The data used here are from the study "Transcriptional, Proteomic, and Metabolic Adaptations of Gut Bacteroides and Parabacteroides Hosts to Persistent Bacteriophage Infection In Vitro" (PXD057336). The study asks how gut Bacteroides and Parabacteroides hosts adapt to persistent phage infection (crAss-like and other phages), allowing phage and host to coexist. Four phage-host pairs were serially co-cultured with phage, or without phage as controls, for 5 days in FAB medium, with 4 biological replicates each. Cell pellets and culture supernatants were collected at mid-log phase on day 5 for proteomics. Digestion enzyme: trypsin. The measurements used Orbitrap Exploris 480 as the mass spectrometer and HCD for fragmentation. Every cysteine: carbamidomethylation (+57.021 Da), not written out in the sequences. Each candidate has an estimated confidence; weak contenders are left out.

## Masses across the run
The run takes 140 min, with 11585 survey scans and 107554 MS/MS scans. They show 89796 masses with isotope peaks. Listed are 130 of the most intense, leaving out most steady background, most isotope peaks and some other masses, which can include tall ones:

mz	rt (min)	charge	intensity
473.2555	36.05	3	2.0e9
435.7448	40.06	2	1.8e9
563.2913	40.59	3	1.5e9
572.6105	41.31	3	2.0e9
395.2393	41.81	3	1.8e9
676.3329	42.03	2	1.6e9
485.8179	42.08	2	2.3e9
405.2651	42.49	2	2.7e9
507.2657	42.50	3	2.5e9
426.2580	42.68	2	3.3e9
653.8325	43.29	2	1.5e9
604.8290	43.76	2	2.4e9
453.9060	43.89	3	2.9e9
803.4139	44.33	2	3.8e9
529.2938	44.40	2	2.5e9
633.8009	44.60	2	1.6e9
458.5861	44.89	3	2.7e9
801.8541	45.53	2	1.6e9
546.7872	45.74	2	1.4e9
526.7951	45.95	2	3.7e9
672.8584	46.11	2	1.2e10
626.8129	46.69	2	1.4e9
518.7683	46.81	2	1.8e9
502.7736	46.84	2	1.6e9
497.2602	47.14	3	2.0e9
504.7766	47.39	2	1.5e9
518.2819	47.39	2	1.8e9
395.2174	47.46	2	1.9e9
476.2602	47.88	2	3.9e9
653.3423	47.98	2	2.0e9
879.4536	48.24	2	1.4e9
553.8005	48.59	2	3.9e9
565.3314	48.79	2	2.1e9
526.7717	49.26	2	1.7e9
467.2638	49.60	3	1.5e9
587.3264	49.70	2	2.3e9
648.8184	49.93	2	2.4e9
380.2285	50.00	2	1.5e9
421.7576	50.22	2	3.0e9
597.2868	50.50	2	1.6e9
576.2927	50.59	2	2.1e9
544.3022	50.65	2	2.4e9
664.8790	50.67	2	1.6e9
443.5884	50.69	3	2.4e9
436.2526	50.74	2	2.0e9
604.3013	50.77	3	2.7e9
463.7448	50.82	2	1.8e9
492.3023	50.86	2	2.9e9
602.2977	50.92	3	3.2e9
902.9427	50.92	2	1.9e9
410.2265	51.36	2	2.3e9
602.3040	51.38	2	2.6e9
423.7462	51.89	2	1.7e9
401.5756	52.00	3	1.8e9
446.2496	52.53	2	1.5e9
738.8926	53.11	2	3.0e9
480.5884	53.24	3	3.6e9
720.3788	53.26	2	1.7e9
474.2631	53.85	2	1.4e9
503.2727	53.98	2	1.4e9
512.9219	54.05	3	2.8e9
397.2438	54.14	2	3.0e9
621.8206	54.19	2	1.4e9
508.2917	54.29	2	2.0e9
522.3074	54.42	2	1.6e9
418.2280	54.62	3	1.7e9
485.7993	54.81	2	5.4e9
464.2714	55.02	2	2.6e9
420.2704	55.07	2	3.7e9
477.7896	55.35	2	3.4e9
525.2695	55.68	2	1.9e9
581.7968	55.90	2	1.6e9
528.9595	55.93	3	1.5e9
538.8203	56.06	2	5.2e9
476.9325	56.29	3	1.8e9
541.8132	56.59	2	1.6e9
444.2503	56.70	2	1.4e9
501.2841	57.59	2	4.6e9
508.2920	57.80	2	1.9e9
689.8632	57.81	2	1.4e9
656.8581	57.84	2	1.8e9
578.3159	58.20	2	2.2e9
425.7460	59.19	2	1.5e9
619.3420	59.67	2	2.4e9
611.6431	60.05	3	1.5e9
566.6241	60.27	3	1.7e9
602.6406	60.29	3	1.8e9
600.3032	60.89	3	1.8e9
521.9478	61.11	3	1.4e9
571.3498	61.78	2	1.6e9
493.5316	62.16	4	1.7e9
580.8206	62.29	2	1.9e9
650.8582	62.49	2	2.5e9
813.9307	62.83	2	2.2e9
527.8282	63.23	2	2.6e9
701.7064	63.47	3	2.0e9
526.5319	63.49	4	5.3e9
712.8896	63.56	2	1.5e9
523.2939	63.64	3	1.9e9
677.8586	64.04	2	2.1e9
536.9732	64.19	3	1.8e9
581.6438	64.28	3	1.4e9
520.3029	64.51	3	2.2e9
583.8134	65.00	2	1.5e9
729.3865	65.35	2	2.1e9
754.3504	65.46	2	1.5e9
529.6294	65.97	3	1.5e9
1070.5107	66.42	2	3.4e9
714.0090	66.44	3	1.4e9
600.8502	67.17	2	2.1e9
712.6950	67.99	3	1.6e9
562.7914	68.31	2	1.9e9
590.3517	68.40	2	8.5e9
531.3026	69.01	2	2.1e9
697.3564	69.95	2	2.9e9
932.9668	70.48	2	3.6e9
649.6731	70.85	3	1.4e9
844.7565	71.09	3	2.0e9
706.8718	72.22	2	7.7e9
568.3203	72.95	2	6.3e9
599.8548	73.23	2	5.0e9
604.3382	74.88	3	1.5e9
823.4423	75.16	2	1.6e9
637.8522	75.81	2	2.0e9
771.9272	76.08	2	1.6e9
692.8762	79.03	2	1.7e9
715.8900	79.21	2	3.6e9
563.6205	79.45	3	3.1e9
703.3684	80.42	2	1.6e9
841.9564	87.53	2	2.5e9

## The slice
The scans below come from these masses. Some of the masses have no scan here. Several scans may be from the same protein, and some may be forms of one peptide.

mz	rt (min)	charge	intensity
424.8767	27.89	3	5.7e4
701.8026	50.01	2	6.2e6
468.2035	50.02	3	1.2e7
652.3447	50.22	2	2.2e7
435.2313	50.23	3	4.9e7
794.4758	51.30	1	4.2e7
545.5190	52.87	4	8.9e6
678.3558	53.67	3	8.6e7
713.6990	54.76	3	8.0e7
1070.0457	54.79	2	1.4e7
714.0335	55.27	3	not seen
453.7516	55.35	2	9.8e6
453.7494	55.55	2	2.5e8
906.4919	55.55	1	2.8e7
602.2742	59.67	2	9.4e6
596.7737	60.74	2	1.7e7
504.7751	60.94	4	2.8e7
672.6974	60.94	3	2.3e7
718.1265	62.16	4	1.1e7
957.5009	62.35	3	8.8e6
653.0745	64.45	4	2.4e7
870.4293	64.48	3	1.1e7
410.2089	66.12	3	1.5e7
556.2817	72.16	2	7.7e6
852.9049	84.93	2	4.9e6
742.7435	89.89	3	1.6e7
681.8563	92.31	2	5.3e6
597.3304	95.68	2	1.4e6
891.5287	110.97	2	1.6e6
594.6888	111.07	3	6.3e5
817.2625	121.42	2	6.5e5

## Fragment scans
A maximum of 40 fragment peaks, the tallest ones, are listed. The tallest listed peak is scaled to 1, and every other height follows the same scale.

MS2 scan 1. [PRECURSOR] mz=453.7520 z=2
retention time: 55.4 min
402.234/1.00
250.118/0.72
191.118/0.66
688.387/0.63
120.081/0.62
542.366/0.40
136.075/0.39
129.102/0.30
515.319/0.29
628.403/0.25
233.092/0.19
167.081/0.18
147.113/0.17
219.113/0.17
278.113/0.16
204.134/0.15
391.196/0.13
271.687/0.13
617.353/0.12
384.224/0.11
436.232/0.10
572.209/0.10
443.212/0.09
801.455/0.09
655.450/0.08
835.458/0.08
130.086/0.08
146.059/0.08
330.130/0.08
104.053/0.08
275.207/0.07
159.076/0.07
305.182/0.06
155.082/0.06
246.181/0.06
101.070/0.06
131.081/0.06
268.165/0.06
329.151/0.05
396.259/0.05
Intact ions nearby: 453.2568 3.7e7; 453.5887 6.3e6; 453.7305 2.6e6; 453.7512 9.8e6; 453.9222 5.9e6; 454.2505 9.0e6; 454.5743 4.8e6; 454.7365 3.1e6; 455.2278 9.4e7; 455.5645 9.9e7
Fragment ions: 147.113 y1; 246.181 y2; 617.353 y5; 688.387 y6; 835.458 y7; 219.113 b2; 129.102 y1-H2O; 130.086 y1-NH3; 191.118 a2; 330.130 internal-AEE; 443.212 internal-AEEL; 120.081 imm(F)
Ranked matches:
1. AFAEELVK 99%

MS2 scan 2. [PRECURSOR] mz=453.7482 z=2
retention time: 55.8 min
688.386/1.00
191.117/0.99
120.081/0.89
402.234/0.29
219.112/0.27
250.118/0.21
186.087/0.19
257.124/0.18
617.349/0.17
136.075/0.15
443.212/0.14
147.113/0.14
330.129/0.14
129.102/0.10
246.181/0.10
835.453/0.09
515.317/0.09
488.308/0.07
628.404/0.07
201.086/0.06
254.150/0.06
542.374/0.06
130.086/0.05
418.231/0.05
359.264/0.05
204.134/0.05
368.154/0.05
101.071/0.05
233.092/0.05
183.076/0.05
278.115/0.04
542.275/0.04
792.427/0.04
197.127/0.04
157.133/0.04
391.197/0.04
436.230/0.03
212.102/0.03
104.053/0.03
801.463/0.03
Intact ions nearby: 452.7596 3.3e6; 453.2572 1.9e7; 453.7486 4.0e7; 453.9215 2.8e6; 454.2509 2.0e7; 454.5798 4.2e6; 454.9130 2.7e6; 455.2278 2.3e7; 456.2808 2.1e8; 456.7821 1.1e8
The same precursor as scan 1 and at about the same time. The peaks in common include that scan's b2, y1, y2, y5, y6 and y7.
Fragment ions: 147.113 y1; 246.181 y2; 359.264 y3; 488.308 y4; 617.349 y5; 688.386 y6; 835.453 y7; 418.231 y7 2+; 219.112 b2; 129.102 y1-H2O; 130.086 y1-NH3; 191.117 a2; 183.076 internal-AE-H2O; 201.086 internal-AE; 330.129 internal-AEE; 443.212 internal-AEEL; 120.081 imm(F)
Ranked matches:
1. AFAEELVK 99%

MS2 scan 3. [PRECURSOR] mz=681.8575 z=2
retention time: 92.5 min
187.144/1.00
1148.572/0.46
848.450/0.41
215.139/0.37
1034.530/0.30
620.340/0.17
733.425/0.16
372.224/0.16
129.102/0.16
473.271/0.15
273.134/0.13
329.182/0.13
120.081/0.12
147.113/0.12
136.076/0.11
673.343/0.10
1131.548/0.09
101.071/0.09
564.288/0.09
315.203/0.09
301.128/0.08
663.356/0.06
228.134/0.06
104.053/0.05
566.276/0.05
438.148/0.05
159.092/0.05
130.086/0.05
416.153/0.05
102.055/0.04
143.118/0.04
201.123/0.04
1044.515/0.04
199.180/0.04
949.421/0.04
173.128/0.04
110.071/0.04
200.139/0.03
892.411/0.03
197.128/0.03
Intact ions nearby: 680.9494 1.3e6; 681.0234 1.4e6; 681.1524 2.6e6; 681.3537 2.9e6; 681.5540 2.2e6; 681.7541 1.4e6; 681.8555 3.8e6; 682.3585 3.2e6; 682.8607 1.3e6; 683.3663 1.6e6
Fragment ions: 147.113 y1; 315.203 y3; 372.224 y4; 473.271 y5; 620.340 y6; 733.425 y7; 848.450 y8; 1034.530 y9; 1148.572 y10; 215.139 b2; 329.182 b3; 129.102 y1-H2O; 130.086 y1-NH3; 200.139 y2-H2O; 201.123 y2-NH3; 1131.548 y10-NH3; 566.276 y10-NH3 2+; 197.128 b2-H2O; 187.144 a2; 673.343 parent-NH3 2+; 228.134 internal-LN; 273.134 internal-NW-CO; 301.128 internal-NW; 416.153 internal-NWD; 120.081 imm(F); 159.092 imm(W)
Ranked matches:
1. TLNWDLFTGPAK 99%

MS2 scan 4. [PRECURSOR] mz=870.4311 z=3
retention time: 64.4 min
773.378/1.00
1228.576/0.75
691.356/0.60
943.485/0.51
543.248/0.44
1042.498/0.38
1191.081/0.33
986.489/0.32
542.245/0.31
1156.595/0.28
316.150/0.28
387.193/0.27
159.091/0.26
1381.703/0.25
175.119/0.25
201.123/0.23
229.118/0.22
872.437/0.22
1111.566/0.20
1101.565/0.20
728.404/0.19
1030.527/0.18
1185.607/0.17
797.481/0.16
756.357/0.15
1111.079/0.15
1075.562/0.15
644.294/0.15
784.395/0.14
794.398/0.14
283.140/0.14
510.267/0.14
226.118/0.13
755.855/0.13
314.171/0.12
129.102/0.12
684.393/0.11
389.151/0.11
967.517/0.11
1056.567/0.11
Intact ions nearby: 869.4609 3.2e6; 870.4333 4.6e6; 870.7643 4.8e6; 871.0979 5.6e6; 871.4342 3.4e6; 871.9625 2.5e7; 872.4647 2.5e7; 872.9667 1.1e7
Fragment ions: 175.119 y1; 773.378 y6; 387.193 y6 2+; 986.489 y8; 1156.595 y10; 1381.703 y12; 691.356 y12 2+; 784.395 y13 2+; 967.517 y16 2+; 1075.562 y18 2+; 1111.079 y19 2+; 1191.081 y20 2+; 794.398 y20 3+; 229.118 b2; 389.151 b3; 1042.498 b9; 1228.576 b10; 755.855 b13 2+; 756.357 y6-NH3; 201.123 a2; 226.118 internal-PQ; 283.140 internal-PQG; 510.267 internal-PQGLN; 159.091 imm(W)
Ranked matches:
1. VECATDRPIWPQGLNVPEKEDR 99%
Likely co-fragmented peptide: IAEIKEIPTNDLVER/2 at m/z 870.48, with 314.171 b3; 684.393 b6; 797.481 b7; 943.485 y8; 1056.567 y9; 1185.607 y10

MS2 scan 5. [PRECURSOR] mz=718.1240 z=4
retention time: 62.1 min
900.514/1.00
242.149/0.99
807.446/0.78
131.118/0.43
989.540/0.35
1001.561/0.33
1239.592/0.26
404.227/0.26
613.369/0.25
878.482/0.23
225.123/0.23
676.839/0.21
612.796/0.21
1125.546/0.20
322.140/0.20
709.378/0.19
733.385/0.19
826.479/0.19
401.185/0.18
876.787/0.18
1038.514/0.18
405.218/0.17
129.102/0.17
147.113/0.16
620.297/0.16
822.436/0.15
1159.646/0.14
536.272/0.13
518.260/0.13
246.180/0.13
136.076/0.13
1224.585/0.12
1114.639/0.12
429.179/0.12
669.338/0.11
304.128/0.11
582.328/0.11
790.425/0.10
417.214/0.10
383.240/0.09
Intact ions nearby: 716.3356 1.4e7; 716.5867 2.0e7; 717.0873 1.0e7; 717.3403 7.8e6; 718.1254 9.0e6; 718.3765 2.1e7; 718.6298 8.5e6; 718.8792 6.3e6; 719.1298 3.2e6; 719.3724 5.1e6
Fragment ions: 147.113 y1; 246.180 y2; 383.240 y3; 582.328 y5; 807.446 y7; 404.227 y7 2+; 878.482 y8; 1038.514 y9; 1125.546 y10; 1239.592 y11; 620.297 y11 2+; 676.839 y12 2+; 733.385 y13 2+; 822.436 y23 3+; 876.787 y24 3+; 242.149 b2; 405.218 b3; 129.102 y1-H2O; 790.425 y7-NH3; 225.123 b2-NH3; 136.076 imm(Y)
Ranked matches:
1. LQYPTKVEGSSTLLLNSCAPQAQHVK 99%
Likely co-fragmented peptide: GYTLTPAQTATALK/2 at m/z 718.39, with 322.140 b3; 536.272 b5; 900.514 y9; 1001.561 y10; 1114.639 y11

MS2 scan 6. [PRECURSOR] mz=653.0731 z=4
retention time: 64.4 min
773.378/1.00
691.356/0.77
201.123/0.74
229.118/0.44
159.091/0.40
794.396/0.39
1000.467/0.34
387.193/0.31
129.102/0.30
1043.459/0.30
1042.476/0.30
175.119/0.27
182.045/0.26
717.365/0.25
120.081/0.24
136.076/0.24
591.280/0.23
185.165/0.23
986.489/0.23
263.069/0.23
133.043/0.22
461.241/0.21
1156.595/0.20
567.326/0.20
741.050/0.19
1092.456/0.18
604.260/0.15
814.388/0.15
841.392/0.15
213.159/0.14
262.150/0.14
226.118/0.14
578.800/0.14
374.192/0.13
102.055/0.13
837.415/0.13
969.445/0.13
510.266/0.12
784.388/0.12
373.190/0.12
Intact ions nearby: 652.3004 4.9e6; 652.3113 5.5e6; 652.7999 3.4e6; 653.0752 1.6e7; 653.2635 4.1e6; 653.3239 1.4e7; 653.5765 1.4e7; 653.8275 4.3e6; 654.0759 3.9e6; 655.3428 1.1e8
The same neutral mass as scan 4, at another charge and at about the same time. The peaks in common include scan 4's b2, y1, y6, y6 2+, y8, y10, y12 2+ and y20 3+.
Fragment ions: 175.119 y1; 773.378 y6; 387.193 y6 2+; 986.489 y8; 1156.595 y10; 578.800 y10 2+; 691.356 y12 2+; 461.241 y12 3+; 717.365 y18 3+; 741.050 y19 3+; 794.396 y20 3+; 837.415 y21 3+; 229.118 b2; 201.123 a2; 226.118 internal-PQ; 510.266 internal-PQGLN; 102.055 imm(E); 133.043 imm(C(cam)); 159.091 imm(W)
Ranked matches:
1. VECATDRPIWPQGLNVPEKEDR 90%

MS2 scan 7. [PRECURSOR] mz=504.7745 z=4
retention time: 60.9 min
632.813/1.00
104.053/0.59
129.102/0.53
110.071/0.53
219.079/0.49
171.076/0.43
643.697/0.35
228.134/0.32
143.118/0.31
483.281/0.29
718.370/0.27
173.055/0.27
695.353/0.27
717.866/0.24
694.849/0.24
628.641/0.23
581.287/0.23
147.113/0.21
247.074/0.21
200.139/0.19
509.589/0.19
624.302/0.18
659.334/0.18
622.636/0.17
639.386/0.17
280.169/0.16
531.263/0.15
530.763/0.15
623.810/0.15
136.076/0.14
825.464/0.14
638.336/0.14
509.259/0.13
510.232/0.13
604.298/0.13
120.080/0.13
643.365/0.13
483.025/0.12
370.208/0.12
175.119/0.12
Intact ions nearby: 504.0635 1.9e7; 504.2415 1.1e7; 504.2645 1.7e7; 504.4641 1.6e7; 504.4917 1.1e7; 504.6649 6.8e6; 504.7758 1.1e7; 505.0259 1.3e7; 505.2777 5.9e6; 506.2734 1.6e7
Fragment ions: 147.113 y1; 825.464 y7; 604.298 y11 2+; 632.813 y12 2+; 717.866 y14 2+; 228.134 b2; 639.386 b7; 129.102 y1-H2O; 623.810 y12-H2O 2+; 624.302 y12-NH3 2+; 695.353 b15-NH3 2+; 200.139 a2; 370.208 internal-NIAA; 104.053 imm(M); 110.071 imm(H); 718.370 y14 2+ isotope
Ranked matches:
1. LNIAAVGIGGMGHTNINHVK 90%

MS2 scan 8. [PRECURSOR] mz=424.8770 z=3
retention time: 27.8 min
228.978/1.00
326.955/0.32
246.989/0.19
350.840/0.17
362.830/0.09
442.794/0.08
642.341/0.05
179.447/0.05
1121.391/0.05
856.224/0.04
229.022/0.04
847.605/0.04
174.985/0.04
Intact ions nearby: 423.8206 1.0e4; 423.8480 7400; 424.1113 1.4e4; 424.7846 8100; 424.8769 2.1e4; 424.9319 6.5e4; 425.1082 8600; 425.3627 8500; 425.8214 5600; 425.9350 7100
Fragment ions: 642.341 b5
Ranked matches:
1. EGWRLPDM(+15.99)PR 30%
2. something unlisted 70%

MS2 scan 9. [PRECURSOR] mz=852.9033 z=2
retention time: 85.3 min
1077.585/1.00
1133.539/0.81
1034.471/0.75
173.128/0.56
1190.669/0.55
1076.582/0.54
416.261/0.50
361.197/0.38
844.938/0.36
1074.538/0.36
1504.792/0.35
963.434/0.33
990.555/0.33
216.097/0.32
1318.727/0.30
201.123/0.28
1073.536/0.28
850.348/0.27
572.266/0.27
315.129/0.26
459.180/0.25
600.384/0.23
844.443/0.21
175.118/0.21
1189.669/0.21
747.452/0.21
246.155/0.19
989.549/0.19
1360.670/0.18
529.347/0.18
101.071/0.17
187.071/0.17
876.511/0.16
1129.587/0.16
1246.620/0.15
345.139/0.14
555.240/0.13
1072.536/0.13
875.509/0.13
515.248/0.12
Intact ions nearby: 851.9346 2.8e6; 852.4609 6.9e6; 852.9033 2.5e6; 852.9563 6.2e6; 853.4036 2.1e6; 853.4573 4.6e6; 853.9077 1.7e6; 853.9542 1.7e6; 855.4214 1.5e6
Fragment ions: 175.118 y1; 361.197 y2; 850.348 y6; 963.434 y7; 1034.471 y8; 1133.539 y9; 1246.620 y10; 1360.670 y11; 216.097 b2; 345.139 b3; 459.180 b4; 572.266 b5; 555.240 b5-NH3
Ranked matches:
1. NTENIVALCDVDWR 99%
Likely co-fragmented peptide: TVGEQLSNQFAIGLAR/2 at m/z 852.46, with 201.123 b2; 246.155 y2; 416.261 y4; 515.248 b5; 529.347 y5; 600.384 y6; 747.452 y7; 875.509 y8; 989.549 y9; 1076.582 y10; 1189.669 y11

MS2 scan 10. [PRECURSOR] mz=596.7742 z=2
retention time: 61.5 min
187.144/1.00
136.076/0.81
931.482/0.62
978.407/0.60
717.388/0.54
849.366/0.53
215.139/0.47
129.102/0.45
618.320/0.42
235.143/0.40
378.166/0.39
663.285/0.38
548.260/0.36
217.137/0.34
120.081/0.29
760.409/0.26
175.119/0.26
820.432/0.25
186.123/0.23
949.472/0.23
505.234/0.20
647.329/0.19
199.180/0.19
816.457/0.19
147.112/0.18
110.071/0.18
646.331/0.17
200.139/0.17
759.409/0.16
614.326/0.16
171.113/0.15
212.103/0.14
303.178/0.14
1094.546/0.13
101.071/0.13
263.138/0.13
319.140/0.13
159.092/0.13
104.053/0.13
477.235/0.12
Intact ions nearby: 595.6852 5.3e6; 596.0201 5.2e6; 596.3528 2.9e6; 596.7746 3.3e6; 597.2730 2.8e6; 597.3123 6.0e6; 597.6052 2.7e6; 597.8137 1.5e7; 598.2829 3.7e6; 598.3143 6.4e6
Fragment ions: 175.119 y1; 548.260 y5; 663.285 y6; 849.366 y7; 978.407 y8; 215.139 b2; 187.144 a2; 104.053 imm(M); 159.092 imm(W)
Ranked matches:
1. TLEWDGANMR 99%
Likely co-fragmented peptide: VYDVVISDGAR/2 at m/z 597.31, with 263.138 b2; 303.178 y3; 378.166 b3; 477.235 b4; 505.234 y5; 618.320 y6; 717.388 y7; 816.457 y8; 931.482 y9; 1094.546 y10

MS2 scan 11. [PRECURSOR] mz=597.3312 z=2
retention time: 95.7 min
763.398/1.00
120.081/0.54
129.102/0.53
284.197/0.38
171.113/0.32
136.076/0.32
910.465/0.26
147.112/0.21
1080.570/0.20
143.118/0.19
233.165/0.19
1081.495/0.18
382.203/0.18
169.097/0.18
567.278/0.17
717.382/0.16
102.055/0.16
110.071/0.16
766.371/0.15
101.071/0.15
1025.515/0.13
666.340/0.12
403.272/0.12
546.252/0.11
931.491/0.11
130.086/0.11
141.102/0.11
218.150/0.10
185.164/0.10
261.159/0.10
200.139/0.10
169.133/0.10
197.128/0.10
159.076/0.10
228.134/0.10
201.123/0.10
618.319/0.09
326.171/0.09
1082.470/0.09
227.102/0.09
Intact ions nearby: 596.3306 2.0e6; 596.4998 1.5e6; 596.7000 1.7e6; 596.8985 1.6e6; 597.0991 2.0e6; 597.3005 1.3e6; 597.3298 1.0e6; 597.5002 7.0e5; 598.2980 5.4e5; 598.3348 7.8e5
Fragment ions: 147.112 y1; 218.150 y2; 567.278 y5; 666.340 y6; 763.398 y7; 382.203 y7 2+; 910.465 y8; 1080.570 y10; 171.113 b2; 284.197 b3; 129.102 y1-H2O; 130.086 y1-NH3; 200.139 y2-H2O; 201.123 y2-NH3; 143.118 a2; 169.133 internal-PV-CO; 197.128 internal-PV; 233.165 internal-LF-CO; 261.159 internal-LF; 546.252 internal-PVSFD; 120.081 imm(F)
Ranked matches:
1. IGLFPVSFDAK 99%

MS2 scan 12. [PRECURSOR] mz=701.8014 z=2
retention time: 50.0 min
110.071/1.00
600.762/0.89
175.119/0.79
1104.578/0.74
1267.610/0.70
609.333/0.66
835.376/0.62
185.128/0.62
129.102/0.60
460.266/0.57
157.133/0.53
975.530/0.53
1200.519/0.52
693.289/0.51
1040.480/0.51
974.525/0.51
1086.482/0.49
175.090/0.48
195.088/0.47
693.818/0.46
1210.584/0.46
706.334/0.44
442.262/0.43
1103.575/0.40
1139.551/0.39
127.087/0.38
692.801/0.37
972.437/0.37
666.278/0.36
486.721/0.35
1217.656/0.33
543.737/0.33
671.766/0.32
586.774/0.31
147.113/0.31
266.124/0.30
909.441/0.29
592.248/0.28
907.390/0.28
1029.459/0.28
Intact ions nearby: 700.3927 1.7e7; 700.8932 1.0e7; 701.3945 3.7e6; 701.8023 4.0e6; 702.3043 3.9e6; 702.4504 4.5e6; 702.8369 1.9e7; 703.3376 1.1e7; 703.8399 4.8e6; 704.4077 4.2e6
Fragment ions: 175.119 y1; 460.266 y3; 706.334 y5; 835.376 y6; 972.437 y7; 486.721 y7 2+; 1029.459 y8; 1086.482 y9; 543.737 y9 2+; 1200.519 y10; 600.762 y10 2+; 666.278 y11 2+; 592.248 y10-NH3 2+; 175.090 a2; 692.801 parent-H2O 2+; 693.289 parent-NH3 2+; 195.088 internal-GH; 110.071 imm(H)
Ranked matches:
1. AMNGGHEMDWVR 99%

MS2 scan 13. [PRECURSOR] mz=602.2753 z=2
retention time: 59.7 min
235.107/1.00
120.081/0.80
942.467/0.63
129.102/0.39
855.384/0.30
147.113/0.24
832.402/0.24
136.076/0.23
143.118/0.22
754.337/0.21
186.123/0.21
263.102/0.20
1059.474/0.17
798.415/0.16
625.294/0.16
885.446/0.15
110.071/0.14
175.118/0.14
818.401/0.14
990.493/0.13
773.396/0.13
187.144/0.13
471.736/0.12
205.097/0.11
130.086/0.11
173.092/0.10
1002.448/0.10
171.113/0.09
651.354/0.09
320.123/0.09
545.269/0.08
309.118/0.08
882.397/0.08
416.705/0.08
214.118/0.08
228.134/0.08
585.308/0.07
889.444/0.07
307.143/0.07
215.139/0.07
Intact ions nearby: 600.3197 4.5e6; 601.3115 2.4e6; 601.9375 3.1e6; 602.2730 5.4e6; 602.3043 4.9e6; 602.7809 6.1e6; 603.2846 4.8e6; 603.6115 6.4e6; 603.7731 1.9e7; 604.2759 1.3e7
Fragment ions: 147.113 y1; 307.143 y2; 832.402 y6; 416.705 y6 2+; 129.102 y1-H2O; 130.086 y1-NH3; 173.092 a2
Ranked matches:
1. EAGNPWELCK 90%
Likely co-fragmented peptide: DFGSFDNFKK/2 at m/z 602.78, with 263.102 b2; 320.123 b3; 798.415 y6; 885.446 y7; 942.467 y8

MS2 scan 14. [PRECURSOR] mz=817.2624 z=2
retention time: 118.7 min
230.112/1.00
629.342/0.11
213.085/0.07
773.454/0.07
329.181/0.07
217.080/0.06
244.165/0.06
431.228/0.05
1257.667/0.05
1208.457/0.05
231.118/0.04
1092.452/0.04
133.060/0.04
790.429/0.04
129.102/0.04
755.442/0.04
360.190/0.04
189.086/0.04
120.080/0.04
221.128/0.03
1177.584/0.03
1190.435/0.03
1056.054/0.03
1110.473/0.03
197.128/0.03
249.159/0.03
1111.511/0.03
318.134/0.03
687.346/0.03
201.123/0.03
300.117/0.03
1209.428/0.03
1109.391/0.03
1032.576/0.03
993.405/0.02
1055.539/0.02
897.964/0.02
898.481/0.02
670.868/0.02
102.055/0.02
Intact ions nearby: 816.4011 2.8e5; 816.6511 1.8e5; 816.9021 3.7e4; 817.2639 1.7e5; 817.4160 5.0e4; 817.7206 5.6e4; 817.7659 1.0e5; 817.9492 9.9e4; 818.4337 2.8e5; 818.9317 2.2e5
Fragment ions: nothing assigned
Ranked matches: none found

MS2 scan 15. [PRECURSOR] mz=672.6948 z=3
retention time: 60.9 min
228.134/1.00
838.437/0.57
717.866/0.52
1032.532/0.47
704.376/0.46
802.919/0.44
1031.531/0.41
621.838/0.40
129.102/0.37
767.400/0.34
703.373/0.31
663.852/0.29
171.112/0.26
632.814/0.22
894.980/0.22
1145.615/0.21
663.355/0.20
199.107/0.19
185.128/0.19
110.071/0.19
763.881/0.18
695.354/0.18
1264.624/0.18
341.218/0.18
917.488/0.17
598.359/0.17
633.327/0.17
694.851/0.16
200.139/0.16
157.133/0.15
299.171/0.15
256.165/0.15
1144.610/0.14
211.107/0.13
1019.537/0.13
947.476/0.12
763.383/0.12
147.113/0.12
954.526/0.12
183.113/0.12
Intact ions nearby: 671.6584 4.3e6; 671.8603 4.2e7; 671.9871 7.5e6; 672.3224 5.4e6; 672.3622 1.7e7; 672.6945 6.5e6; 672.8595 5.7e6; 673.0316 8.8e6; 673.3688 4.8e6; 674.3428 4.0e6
The same neutral mass as scan 7, in a different charge state and at about the same time. Recurring here: scan 7's b2, y1, y12 2+ and y14 2+.
Fragment ions: 147.113 y1; 1019.537 y9; 1264.624 y12; 632.814 y12 2+; 717.866 y14 2+; 767.400 y15 2+; 802.919 y16 2+; 838.437 y17 2+; 894.980 y18 2+; 228.134 b2; 341.218 b3; 129.102 y1-H2O; 211.107 b2-NH3; 695.354 b15-NH3 2+; 200.139 a2; 157.133 internal-IA-CO; 171.112 internal-AV; 185.128 internal-IA; 256.165 internal-IAA; 299.171 internal-NIA; 110.071 imm(H)
Ranked matches:
1. LNIAAVGIGGMGHTNINHVK 90%

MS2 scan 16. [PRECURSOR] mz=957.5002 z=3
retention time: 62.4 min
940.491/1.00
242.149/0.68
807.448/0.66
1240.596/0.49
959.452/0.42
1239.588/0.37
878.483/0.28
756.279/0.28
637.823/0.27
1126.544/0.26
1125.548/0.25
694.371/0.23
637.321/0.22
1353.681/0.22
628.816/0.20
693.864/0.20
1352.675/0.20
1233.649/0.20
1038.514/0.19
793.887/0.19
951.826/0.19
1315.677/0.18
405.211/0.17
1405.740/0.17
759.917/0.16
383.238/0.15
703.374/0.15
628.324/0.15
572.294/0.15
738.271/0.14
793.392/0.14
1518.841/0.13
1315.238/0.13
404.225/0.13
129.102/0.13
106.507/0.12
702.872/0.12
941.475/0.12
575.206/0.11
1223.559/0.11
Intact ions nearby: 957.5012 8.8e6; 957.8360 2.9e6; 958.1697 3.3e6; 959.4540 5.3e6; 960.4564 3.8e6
Fragment ions: 383.238 y3; 807.448 y7; 404.225 y7 2+; 878.483 y8; 1038.514 y9; 1125.548 y10; 1239.588 y11; 1352.675 y12; 242.149 b2; 405.211 b3; 702.872 b13 2+; 129.102 y1-H2O; 637.321 b12-H2O 2+; 637.823 b12-NH3 2+; 693.864 b13-H2O 2+; 1353.681 b25-NH3 2+; 694.371 b13-H2O 2+ isotope; 703.374 b13 2+ isotope; 1126.544 y10 isotope; 1240.596 y11 isotope
Ranked matches:
1. LQYPTKVEGSSTLLLNSCAPQAQHVK picked at isotope +1 85%
2. something unlisted 15%

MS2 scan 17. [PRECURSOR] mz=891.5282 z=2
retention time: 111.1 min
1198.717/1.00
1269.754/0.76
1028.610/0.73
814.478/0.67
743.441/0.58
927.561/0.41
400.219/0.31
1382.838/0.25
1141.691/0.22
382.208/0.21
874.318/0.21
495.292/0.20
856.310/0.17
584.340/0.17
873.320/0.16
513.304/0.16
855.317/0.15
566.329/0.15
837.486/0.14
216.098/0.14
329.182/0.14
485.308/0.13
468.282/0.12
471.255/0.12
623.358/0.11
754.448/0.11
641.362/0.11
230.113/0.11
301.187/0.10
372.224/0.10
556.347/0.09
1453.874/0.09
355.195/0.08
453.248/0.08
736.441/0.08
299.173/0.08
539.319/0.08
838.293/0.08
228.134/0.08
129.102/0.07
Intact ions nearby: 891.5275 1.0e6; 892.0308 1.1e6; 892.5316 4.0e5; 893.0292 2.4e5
Fragment ions: 743.441 y7; 814.478 y8; 927.561 y9; 1028.610 y10; 1141.691 y11; 1198.717 y12; 1269.754 y13; 1382.838 y14; 1453.874 y15; 216.098 b3; 329.182 b4; 400.219 b5; 513.304 b6; 584.340 b7; 641.362 b8; 754.448 b9; 382.208 b5-H2O; 495.292 b6-H2O; 566.329 b7-H2O; 736.441 b9-H2O; 837.486 b10-H2O; 301.187 a4; 372.224 a5; 485.308 a6; 556.347 a7; 228.134 internal-GGL; 299.173 internal-GGLA
Ranked matches:
1. TGGLALAGLTIAPSTILGR 99%

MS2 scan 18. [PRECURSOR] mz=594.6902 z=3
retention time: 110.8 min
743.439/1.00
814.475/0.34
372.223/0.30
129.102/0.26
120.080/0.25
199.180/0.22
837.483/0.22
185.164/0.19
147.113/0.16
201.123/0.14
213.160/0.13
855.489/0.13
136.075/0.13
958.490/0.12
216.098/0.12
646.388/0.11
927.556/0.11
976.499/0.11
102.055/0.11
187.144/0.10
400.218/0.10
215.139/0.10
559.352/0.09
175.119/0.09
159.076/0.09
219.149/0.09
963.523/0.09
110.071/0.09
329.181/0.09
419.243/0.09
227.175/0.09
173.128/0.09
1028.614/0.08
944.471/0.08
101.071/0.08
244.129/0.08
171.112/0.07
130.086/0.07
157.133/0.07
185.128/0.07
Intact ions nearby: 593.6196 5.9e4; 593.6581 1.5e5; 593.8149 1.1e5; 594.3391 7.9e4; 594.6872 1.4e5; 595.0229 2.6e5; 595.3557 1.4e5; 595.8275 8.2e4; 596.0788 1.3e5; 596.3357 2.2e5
The same neutral mass as scan 17, in a different charge state and at about the same time. Recurring here: scan 17's b3, b4, b5, y7, y8, y9 and y10.
Fragment ions: 175.119 y1; 559.352 y5; 646.388 y6; 743.439 y7; 372.223 y7 2+; 814.475 y8; 927.556 y9; 1028.614 y10; 159.076 b2; 216.098 b3; 329.181 b4; 400.218 b5; 855.489 b10; 837.483 b10-H2O; 157.133 internal-LA-CO; 171.112 internal-GL; 185.128 internal-LA; 187.144 internal-LT-CO; 199.180 internal-IL-CO; 215.139 internal-LT; 227.175 internal-IL
Ranked matches:
1. TGGLALAGLTIAPSTILGR 99%

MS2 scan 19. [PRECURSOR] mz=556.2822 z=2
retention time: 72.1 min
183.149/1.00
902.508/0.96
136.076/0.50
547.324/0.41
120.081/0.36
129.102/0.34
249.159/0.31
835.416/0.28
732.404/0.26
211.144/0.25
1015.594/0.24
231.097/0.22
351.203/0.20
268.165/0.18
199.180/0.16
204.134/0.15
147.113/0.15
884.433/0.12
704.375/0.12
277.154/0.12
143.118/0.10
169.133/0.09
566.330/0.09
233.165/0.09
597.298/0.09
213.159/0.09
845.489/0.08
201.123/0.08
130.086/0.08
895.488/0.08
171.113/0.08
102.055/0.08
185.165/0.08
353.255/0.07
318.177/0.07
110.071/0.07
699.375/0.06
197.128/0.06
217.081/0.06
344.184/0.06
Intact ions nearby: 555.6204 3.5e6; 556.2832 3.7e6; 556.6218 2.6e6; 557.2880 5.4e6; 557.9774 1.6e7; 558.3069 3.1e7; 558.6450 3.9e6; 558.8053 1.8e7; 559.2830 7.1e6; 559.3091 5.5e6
Fragment ions: 147.113 y1; 204.134 y2; 318.177 y3; 704.375 y6; 835.416 y7; 277.154 b2; 129.102 y1-H2O; 130.086 y1-NH3; 249.159 a2; 136.076 imm(Y)
Ranked matches:
1. YLMCLLNGK 99%

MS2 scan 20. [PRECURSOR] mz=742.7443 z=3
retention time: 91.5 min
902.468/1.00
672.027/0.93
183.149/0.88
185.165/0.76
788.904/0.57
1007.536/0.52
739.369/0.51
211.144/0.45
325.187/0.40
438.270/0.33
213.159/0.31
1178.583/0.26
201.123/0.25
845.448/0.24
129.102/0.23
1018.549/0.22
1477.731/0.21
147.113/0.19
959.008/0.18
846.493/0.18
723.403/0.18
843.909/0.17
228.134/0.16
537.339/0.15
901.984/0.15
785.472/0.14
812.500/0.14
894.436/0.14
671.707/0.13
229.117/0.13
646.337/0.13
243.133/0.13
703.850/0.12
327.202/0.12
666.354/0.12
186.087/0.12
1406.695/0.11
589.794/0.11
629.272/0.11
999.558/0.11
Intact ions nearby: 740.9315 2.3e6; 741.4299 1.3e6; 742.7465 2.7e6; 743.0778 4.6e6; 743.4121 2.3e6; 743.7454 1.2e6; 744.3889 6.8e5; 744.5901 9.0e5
Fragment ions: nothing assigned
Ranked matches: no peptide assigned

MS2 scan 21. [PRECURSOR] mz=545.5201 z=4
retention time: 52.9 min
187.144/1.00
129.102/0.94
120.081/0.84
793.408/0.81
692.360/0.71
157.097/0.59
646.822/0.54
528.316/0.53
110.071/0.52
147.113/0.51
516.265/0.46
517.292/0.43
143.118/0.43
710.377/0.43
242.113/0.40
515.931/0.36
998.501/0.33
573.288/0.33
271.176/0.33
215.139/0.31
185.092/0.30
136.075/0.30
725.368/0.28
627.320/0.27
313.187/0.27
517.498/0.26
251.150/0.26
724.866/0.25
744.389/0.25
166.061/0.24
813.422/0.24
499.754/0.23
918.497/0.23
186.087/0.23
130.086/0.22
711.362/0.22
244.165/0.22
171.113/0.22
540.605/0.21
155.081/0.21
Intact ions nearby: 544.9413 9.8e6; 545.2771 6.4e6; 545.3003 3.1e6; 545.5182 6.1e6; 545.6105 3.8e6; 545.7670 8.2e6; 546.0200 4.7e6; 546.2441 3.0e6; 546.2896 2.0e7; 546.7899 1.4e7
Fragment ions: 147.113 y1; 528.316 y5; 744.389 y7; 516.265 y9 2+; 711.362 y12 2+; 540.605 y14 3+; 251.150 b2; 129.102 y1-H2O; 130.086 y1-NH3; 110.071 imm(H); 120.081 imm(F)
Ranked matches:
1. IHN(+0.98)GHPTFDKTWTDPVNAK 80%
2. something unlisted 20%

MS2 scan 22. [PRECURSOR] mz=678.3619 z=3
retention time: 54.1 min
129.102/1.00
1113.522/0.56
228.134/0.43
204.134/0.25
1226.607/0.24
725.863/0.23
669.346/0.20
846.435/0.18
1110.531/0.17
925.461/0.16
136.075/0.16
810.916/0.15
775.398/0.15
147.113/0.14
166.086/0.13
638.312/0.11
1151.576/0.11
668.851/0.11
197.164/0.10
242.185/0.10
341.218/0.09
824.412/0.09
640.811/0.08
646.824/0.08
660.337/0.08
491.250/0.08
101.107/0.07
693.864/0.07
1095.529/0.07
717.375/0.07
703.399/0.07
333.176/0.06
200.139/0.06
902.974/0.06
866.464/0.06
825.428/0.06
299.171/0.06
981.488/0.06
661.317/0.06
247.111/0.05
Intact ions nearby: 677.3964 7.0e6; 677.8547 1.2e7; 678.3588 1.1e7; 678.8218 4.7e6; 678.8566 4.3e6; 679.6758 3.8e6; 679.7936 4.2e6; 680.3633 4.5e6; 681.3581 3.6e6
Fragment ions: 147.113 y1; 640.811 y12 2+; 725.863 y14 2+; 775.398 y15 2+; 810.916 y16 2+; 846.435 y17 2+; 902.974 y18 2+; 228.134 b2; 341.218 b3; 825.428 b17 2+; 129.102 y1-H2O; 693.864 y14-CH4SO 2+; 200.139 a2; 299.171 internal-NIA; 101.107 imm(K)
Ranked matches:
1. LNIAAVGIGGM(+15.99)GHTNINHVK picked at isotope +1 85%
2. something unlisted 15%

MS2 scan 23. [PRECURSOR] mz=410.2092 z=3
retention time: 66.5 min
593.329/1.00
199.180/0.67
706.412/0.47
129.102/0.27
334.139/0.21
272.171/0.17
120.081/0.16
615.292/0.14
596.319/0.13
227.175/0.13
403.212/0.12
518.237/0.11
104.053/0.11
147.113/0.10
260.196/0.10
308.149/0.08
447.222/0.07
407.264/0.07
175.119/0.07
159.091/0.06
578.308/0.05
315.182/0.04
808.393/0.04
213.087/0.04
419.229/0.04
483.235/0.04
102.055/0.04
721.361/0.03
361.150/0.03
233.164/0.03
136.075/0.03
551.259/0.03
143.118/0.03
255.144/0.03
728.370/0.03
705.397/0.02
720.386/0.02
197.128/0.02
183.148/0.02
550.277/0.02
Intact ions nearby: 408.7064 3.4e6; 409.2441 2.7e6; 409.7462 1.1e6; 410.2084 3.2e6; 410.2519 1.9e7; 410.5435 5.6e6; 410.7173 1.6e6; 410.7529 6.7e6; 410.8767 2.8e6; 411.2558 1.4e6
Fragment ions: 175.119 y1; 272.171 y2; 403.212 y3; 518.237 y4; 615.292 y5; 308.149 y5 2+; 728.370 y6; 255.144 y2-NH3; 483.235 b4-H2O; 596.319 b5-H2O; 808.393 b7-H2O; 102.055 a1; 104.053 imm(M); 159.091 imm(W)
Ranked matches:
1. EGWKLPDMPR 99%

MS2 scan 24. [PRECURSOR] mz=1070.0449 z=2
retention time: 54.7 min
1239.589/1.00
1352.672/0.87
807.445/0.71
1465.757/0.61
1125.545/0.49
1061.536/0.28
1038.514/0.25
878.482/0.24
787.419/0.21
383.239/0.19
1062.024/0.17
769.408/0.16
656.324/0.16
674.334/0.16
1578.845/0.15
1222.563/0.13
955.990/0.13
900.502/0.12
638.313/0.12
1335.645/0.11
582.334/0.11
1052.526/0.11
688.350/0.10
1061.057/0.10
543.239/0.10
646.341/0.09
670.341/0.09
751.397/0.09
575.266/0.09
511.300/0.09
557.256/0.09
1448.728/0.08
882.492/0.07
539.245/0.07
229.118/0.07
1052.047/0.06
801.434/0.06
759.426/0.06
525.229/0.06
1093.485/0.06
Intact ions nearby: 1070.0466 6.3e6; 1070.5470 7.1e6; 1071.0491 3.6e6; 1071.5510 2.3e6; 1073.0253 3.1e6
Against scan 5, the neutral mass is about 730.39 Da lighter. Recurring here: scan 5's y3, y5, y7, y8, y9, y10 and y11.
Fragment ions: 383.239 y3; 511.300 y4; 582.334 y5; 807.445 y7; 878.482 y8; 1038.514 y9; 1125.545 y10; 1239.589 y11; 1352.672 y12; 1465.757 y13; 1578.845 y14; 955.990 y18 2+; 229.118 b2; 674.334 b7; 787.419 b8; 900.502 b9; 1222.563 y11-NH3; 1335.645 y12-NH3; 1448.728 y13-NH3; 543.239 b6-H2O; 656.324 b7-H2O; 769.408 b8-H2O; 882.492 b9-H2O; 646.341 a7; 759.426 a8; 1061.536 parent-NH3 2+
Ranked matches:
1. VEGSSTLLLNSCAPQAQHVK 99%

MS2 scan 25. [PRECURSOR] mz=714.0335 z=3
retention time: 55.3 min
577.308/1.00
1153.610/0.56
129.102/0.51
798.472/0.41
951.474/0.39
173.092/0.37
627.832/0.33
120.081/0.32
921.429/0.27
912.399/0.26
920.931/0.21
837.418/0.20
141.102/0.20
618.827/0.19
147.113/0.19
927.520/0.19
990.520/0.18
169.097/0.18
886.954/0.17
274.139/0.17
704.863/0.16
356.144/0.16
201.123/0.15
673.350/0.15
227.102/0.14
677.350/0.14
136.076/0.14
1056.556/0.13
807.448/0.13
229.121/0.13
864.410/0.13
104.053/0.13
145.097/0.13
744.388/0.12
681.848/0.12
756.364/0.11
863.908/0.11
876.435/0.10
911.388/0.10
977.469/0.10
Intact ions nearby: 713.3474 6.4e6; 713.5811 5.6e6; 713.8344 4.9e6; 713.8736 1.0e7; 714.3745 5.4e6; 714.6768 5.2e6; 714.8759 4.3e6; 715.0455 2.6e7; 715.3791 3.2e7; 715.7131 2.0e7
Fragment ions: 147.113 y1; 807.448 y7; 229.121 b2; 129.102 y1-H2O; 201.123 a2
Ranked matches:
1. VEGSSTLLLNSCAPQAQHVK picked at isotope +1 60%
2. something unlisted 40%

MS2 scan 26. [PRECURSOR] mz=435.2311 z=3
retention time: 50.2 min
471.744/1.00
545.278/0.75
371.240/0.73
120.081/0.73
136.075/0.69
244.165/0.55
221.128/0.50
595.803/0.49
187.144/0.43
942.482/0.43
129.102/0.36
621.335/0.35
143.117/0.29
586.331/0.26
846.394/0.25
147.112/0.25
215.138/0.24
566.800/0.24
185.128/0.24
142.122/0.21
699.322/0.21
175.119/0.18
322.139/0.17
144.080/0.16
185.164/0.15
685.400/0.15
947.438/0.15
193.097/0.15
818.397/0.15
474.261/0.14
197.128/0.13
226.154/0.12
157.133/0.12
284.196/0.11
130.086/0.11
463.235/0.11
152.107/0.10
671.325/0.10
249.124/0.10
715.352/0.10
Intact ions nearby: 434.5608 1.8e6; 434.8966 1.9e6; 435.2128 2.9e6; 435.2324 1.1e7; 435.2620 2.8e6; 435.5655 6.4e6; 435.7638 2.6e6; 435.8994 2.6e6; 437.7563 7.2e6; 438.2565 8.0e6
Fragment ions: 147.112 y1; 244.165 y2; 942.482 y8; 471.744 y8 2+; 545.278 y9 2+; 595.803 y10 2+; 215.138 b2; 129.102 y1-H2O; 130.086 y1-NH3; 226.154 y2-H2O; 463.235 y8-NH3 2+; 197.128 b2-H2O; 187.144 a2; 221.128 internal-TF-CO; 249.124 internal-TF; 699.322 internal-PARENM; 120.081 imm(F)
Ranked matches:
1. LTFPARENMPK 99%

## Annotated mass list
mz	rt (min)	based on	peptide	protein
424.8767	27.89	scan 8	EGWRLPDM(+15.99)PR (only a guess)	a variant or close relative of Gfo/Idh/MocA family oxidoreductase (A0A414L047), if the peptide is right
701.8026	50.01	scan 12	AMNGGHEMDWVR	Gfo/Idh/MocA family oxidoreductase (A0A414L047)
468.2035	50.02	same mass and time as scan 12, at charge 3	AMNGGHEMDWVR	Gfo/Idh/MocA family oxidoreductase (A0A414L047)
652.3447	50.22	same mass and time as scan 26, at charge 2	LTFPARENMPK	Gfo/Idh/MocA family oxidoreductase (A0A414L047)
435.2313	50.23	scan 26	LTFPARENMPK	Gfo/Idh/MocA family oxidoreductase (A0A414L047)
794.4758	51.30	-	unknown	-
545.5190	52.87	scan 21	IHN(+0.98)GHPTFDKTWTDPVNAK (uncertain)	Gfo/Idh/MocA family oxidoreductase (A0A414L047), if the peptide is right
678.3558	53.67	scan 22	LNIAAVGIGGM(+15.99)GHTNINHVK picked at isotope +1	Gfo/Idh/MocA family oxidoreductase (A0A414L047)
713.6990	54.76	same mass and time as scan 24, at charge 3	VEGSSTLLLNSCAPQAQHVK	Gfo/Idh/MocA family oxidoreductase (A0A414L047)
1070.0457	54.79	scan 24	VEGSSTLLLNSCAPQAQHVK	Gfo/Idh/MocA family oxidoreductase (A0A414L047)
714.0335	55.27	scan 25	VEGSSTLLLNSCAPQAQHVK picked at isotope +1 (uncertain)	Gfo/Idh/MocA family oxidoreductase (A0A414L047), if the peptide is right
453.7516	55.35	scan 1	AFAEELVK	Gfo/Idh/MocA family oxidoreductase (A0A414L047)
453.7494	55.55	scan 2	AFAEELVK	Gfo/Idh/MocA family oxidoreductase (A0A414L047)
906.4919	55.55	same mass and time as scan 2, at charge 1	AFAEELVK	Gfo/Idh/MocA family oxidoreductase (A0A414L047)
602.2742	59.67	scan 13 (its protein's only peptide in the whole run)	EAGNPWELCK	FAH family protein (A0A139LTA6) (rests on one peptide)
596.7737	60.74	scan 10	TLEWDGANMR	Gfo/Idh/MocA family oxidoreductase (A0A414L047)
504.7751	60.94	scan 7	LNIAAVGIGGMGHTNINHVK	Gfo/Idh/MocA family oxidoreductase (A0A414L047)
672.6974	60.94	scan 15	LNIAAVGIGGMGHTNINHVK	Gfo/Idh/MocA family oxidoreductase (A0A414L047)
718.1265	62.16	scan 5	LQYPTKVEGSSTLLLNSCAPQAQHVK	Gfo/Idh/MocA family oxidoreductase (A0A414L047)
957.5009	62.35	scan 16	LQYPTKVEGSSTLLLNSCAPQAQHVK picked at isotope +1	Gfo/Idh/MocA family oxidoreductase (A0A414L047)
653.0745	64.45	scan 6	VECATDRPIWPQGLNVPEKEDR	Gfo/Idh/MocA family oxidoreductase (A0A414L047)
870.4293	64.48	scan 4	VECATDRPIWPQGLNVPEKEDR	Gfo/Idh/MocA family oxidoreductase (A0A414L047)
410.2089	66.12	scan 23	EGWKLPDMPR	Gfo/Idh/MocA family oxidoreductase (A0A414L047)
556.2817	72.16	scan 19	YLMCLLNGK	Cyclic nucleotide-binding domain protein (A0A139LCA5)
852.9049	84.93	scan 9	NTENIVALCDVDWR	Gfo/Idh/MocA family oxidoreductase (A0A414L047)
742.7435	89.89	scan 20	unknown	-
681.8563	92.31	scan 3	TLNWDLFTGPAK	Gfo/Idh/MocA family oxidoreductase (A0A414L047)
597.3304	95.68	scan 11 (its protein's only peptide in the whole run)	IGLFPVSFDAK	Glycosyl hydrolases family 43 (A0A6N2TN80) (rests on one peptide)
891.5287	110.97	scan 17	TGGLALAGLTIAPSTILGR	Gfo/Idh/MocA family oxidoreductase (A0A414L047)
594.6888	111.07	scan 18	TGGLALAGLTIAPSTILGR	Gfo/Idh/MocA family oxidoreductase (A0A414L047)
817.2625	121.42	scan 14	unknown	-

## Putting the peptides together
- Scans 1, 2, 3, 4, 5, 6, 7, 9, 10, 12, 15, 16, 17, 18, 22, 23, 24 and 26: 12 peptides of Gfo/Idh/MocA family oxidoreductase (DW712_22000, A0A414L047, Bacteroides intestinalis). These scans cover residues 12-30, 41-74, 186-207, 211-222, 263-299, 374-385, 426-435, 474-481 and 486-495 of its 495 residues. Scans 8, 21 and 25 may belong here too.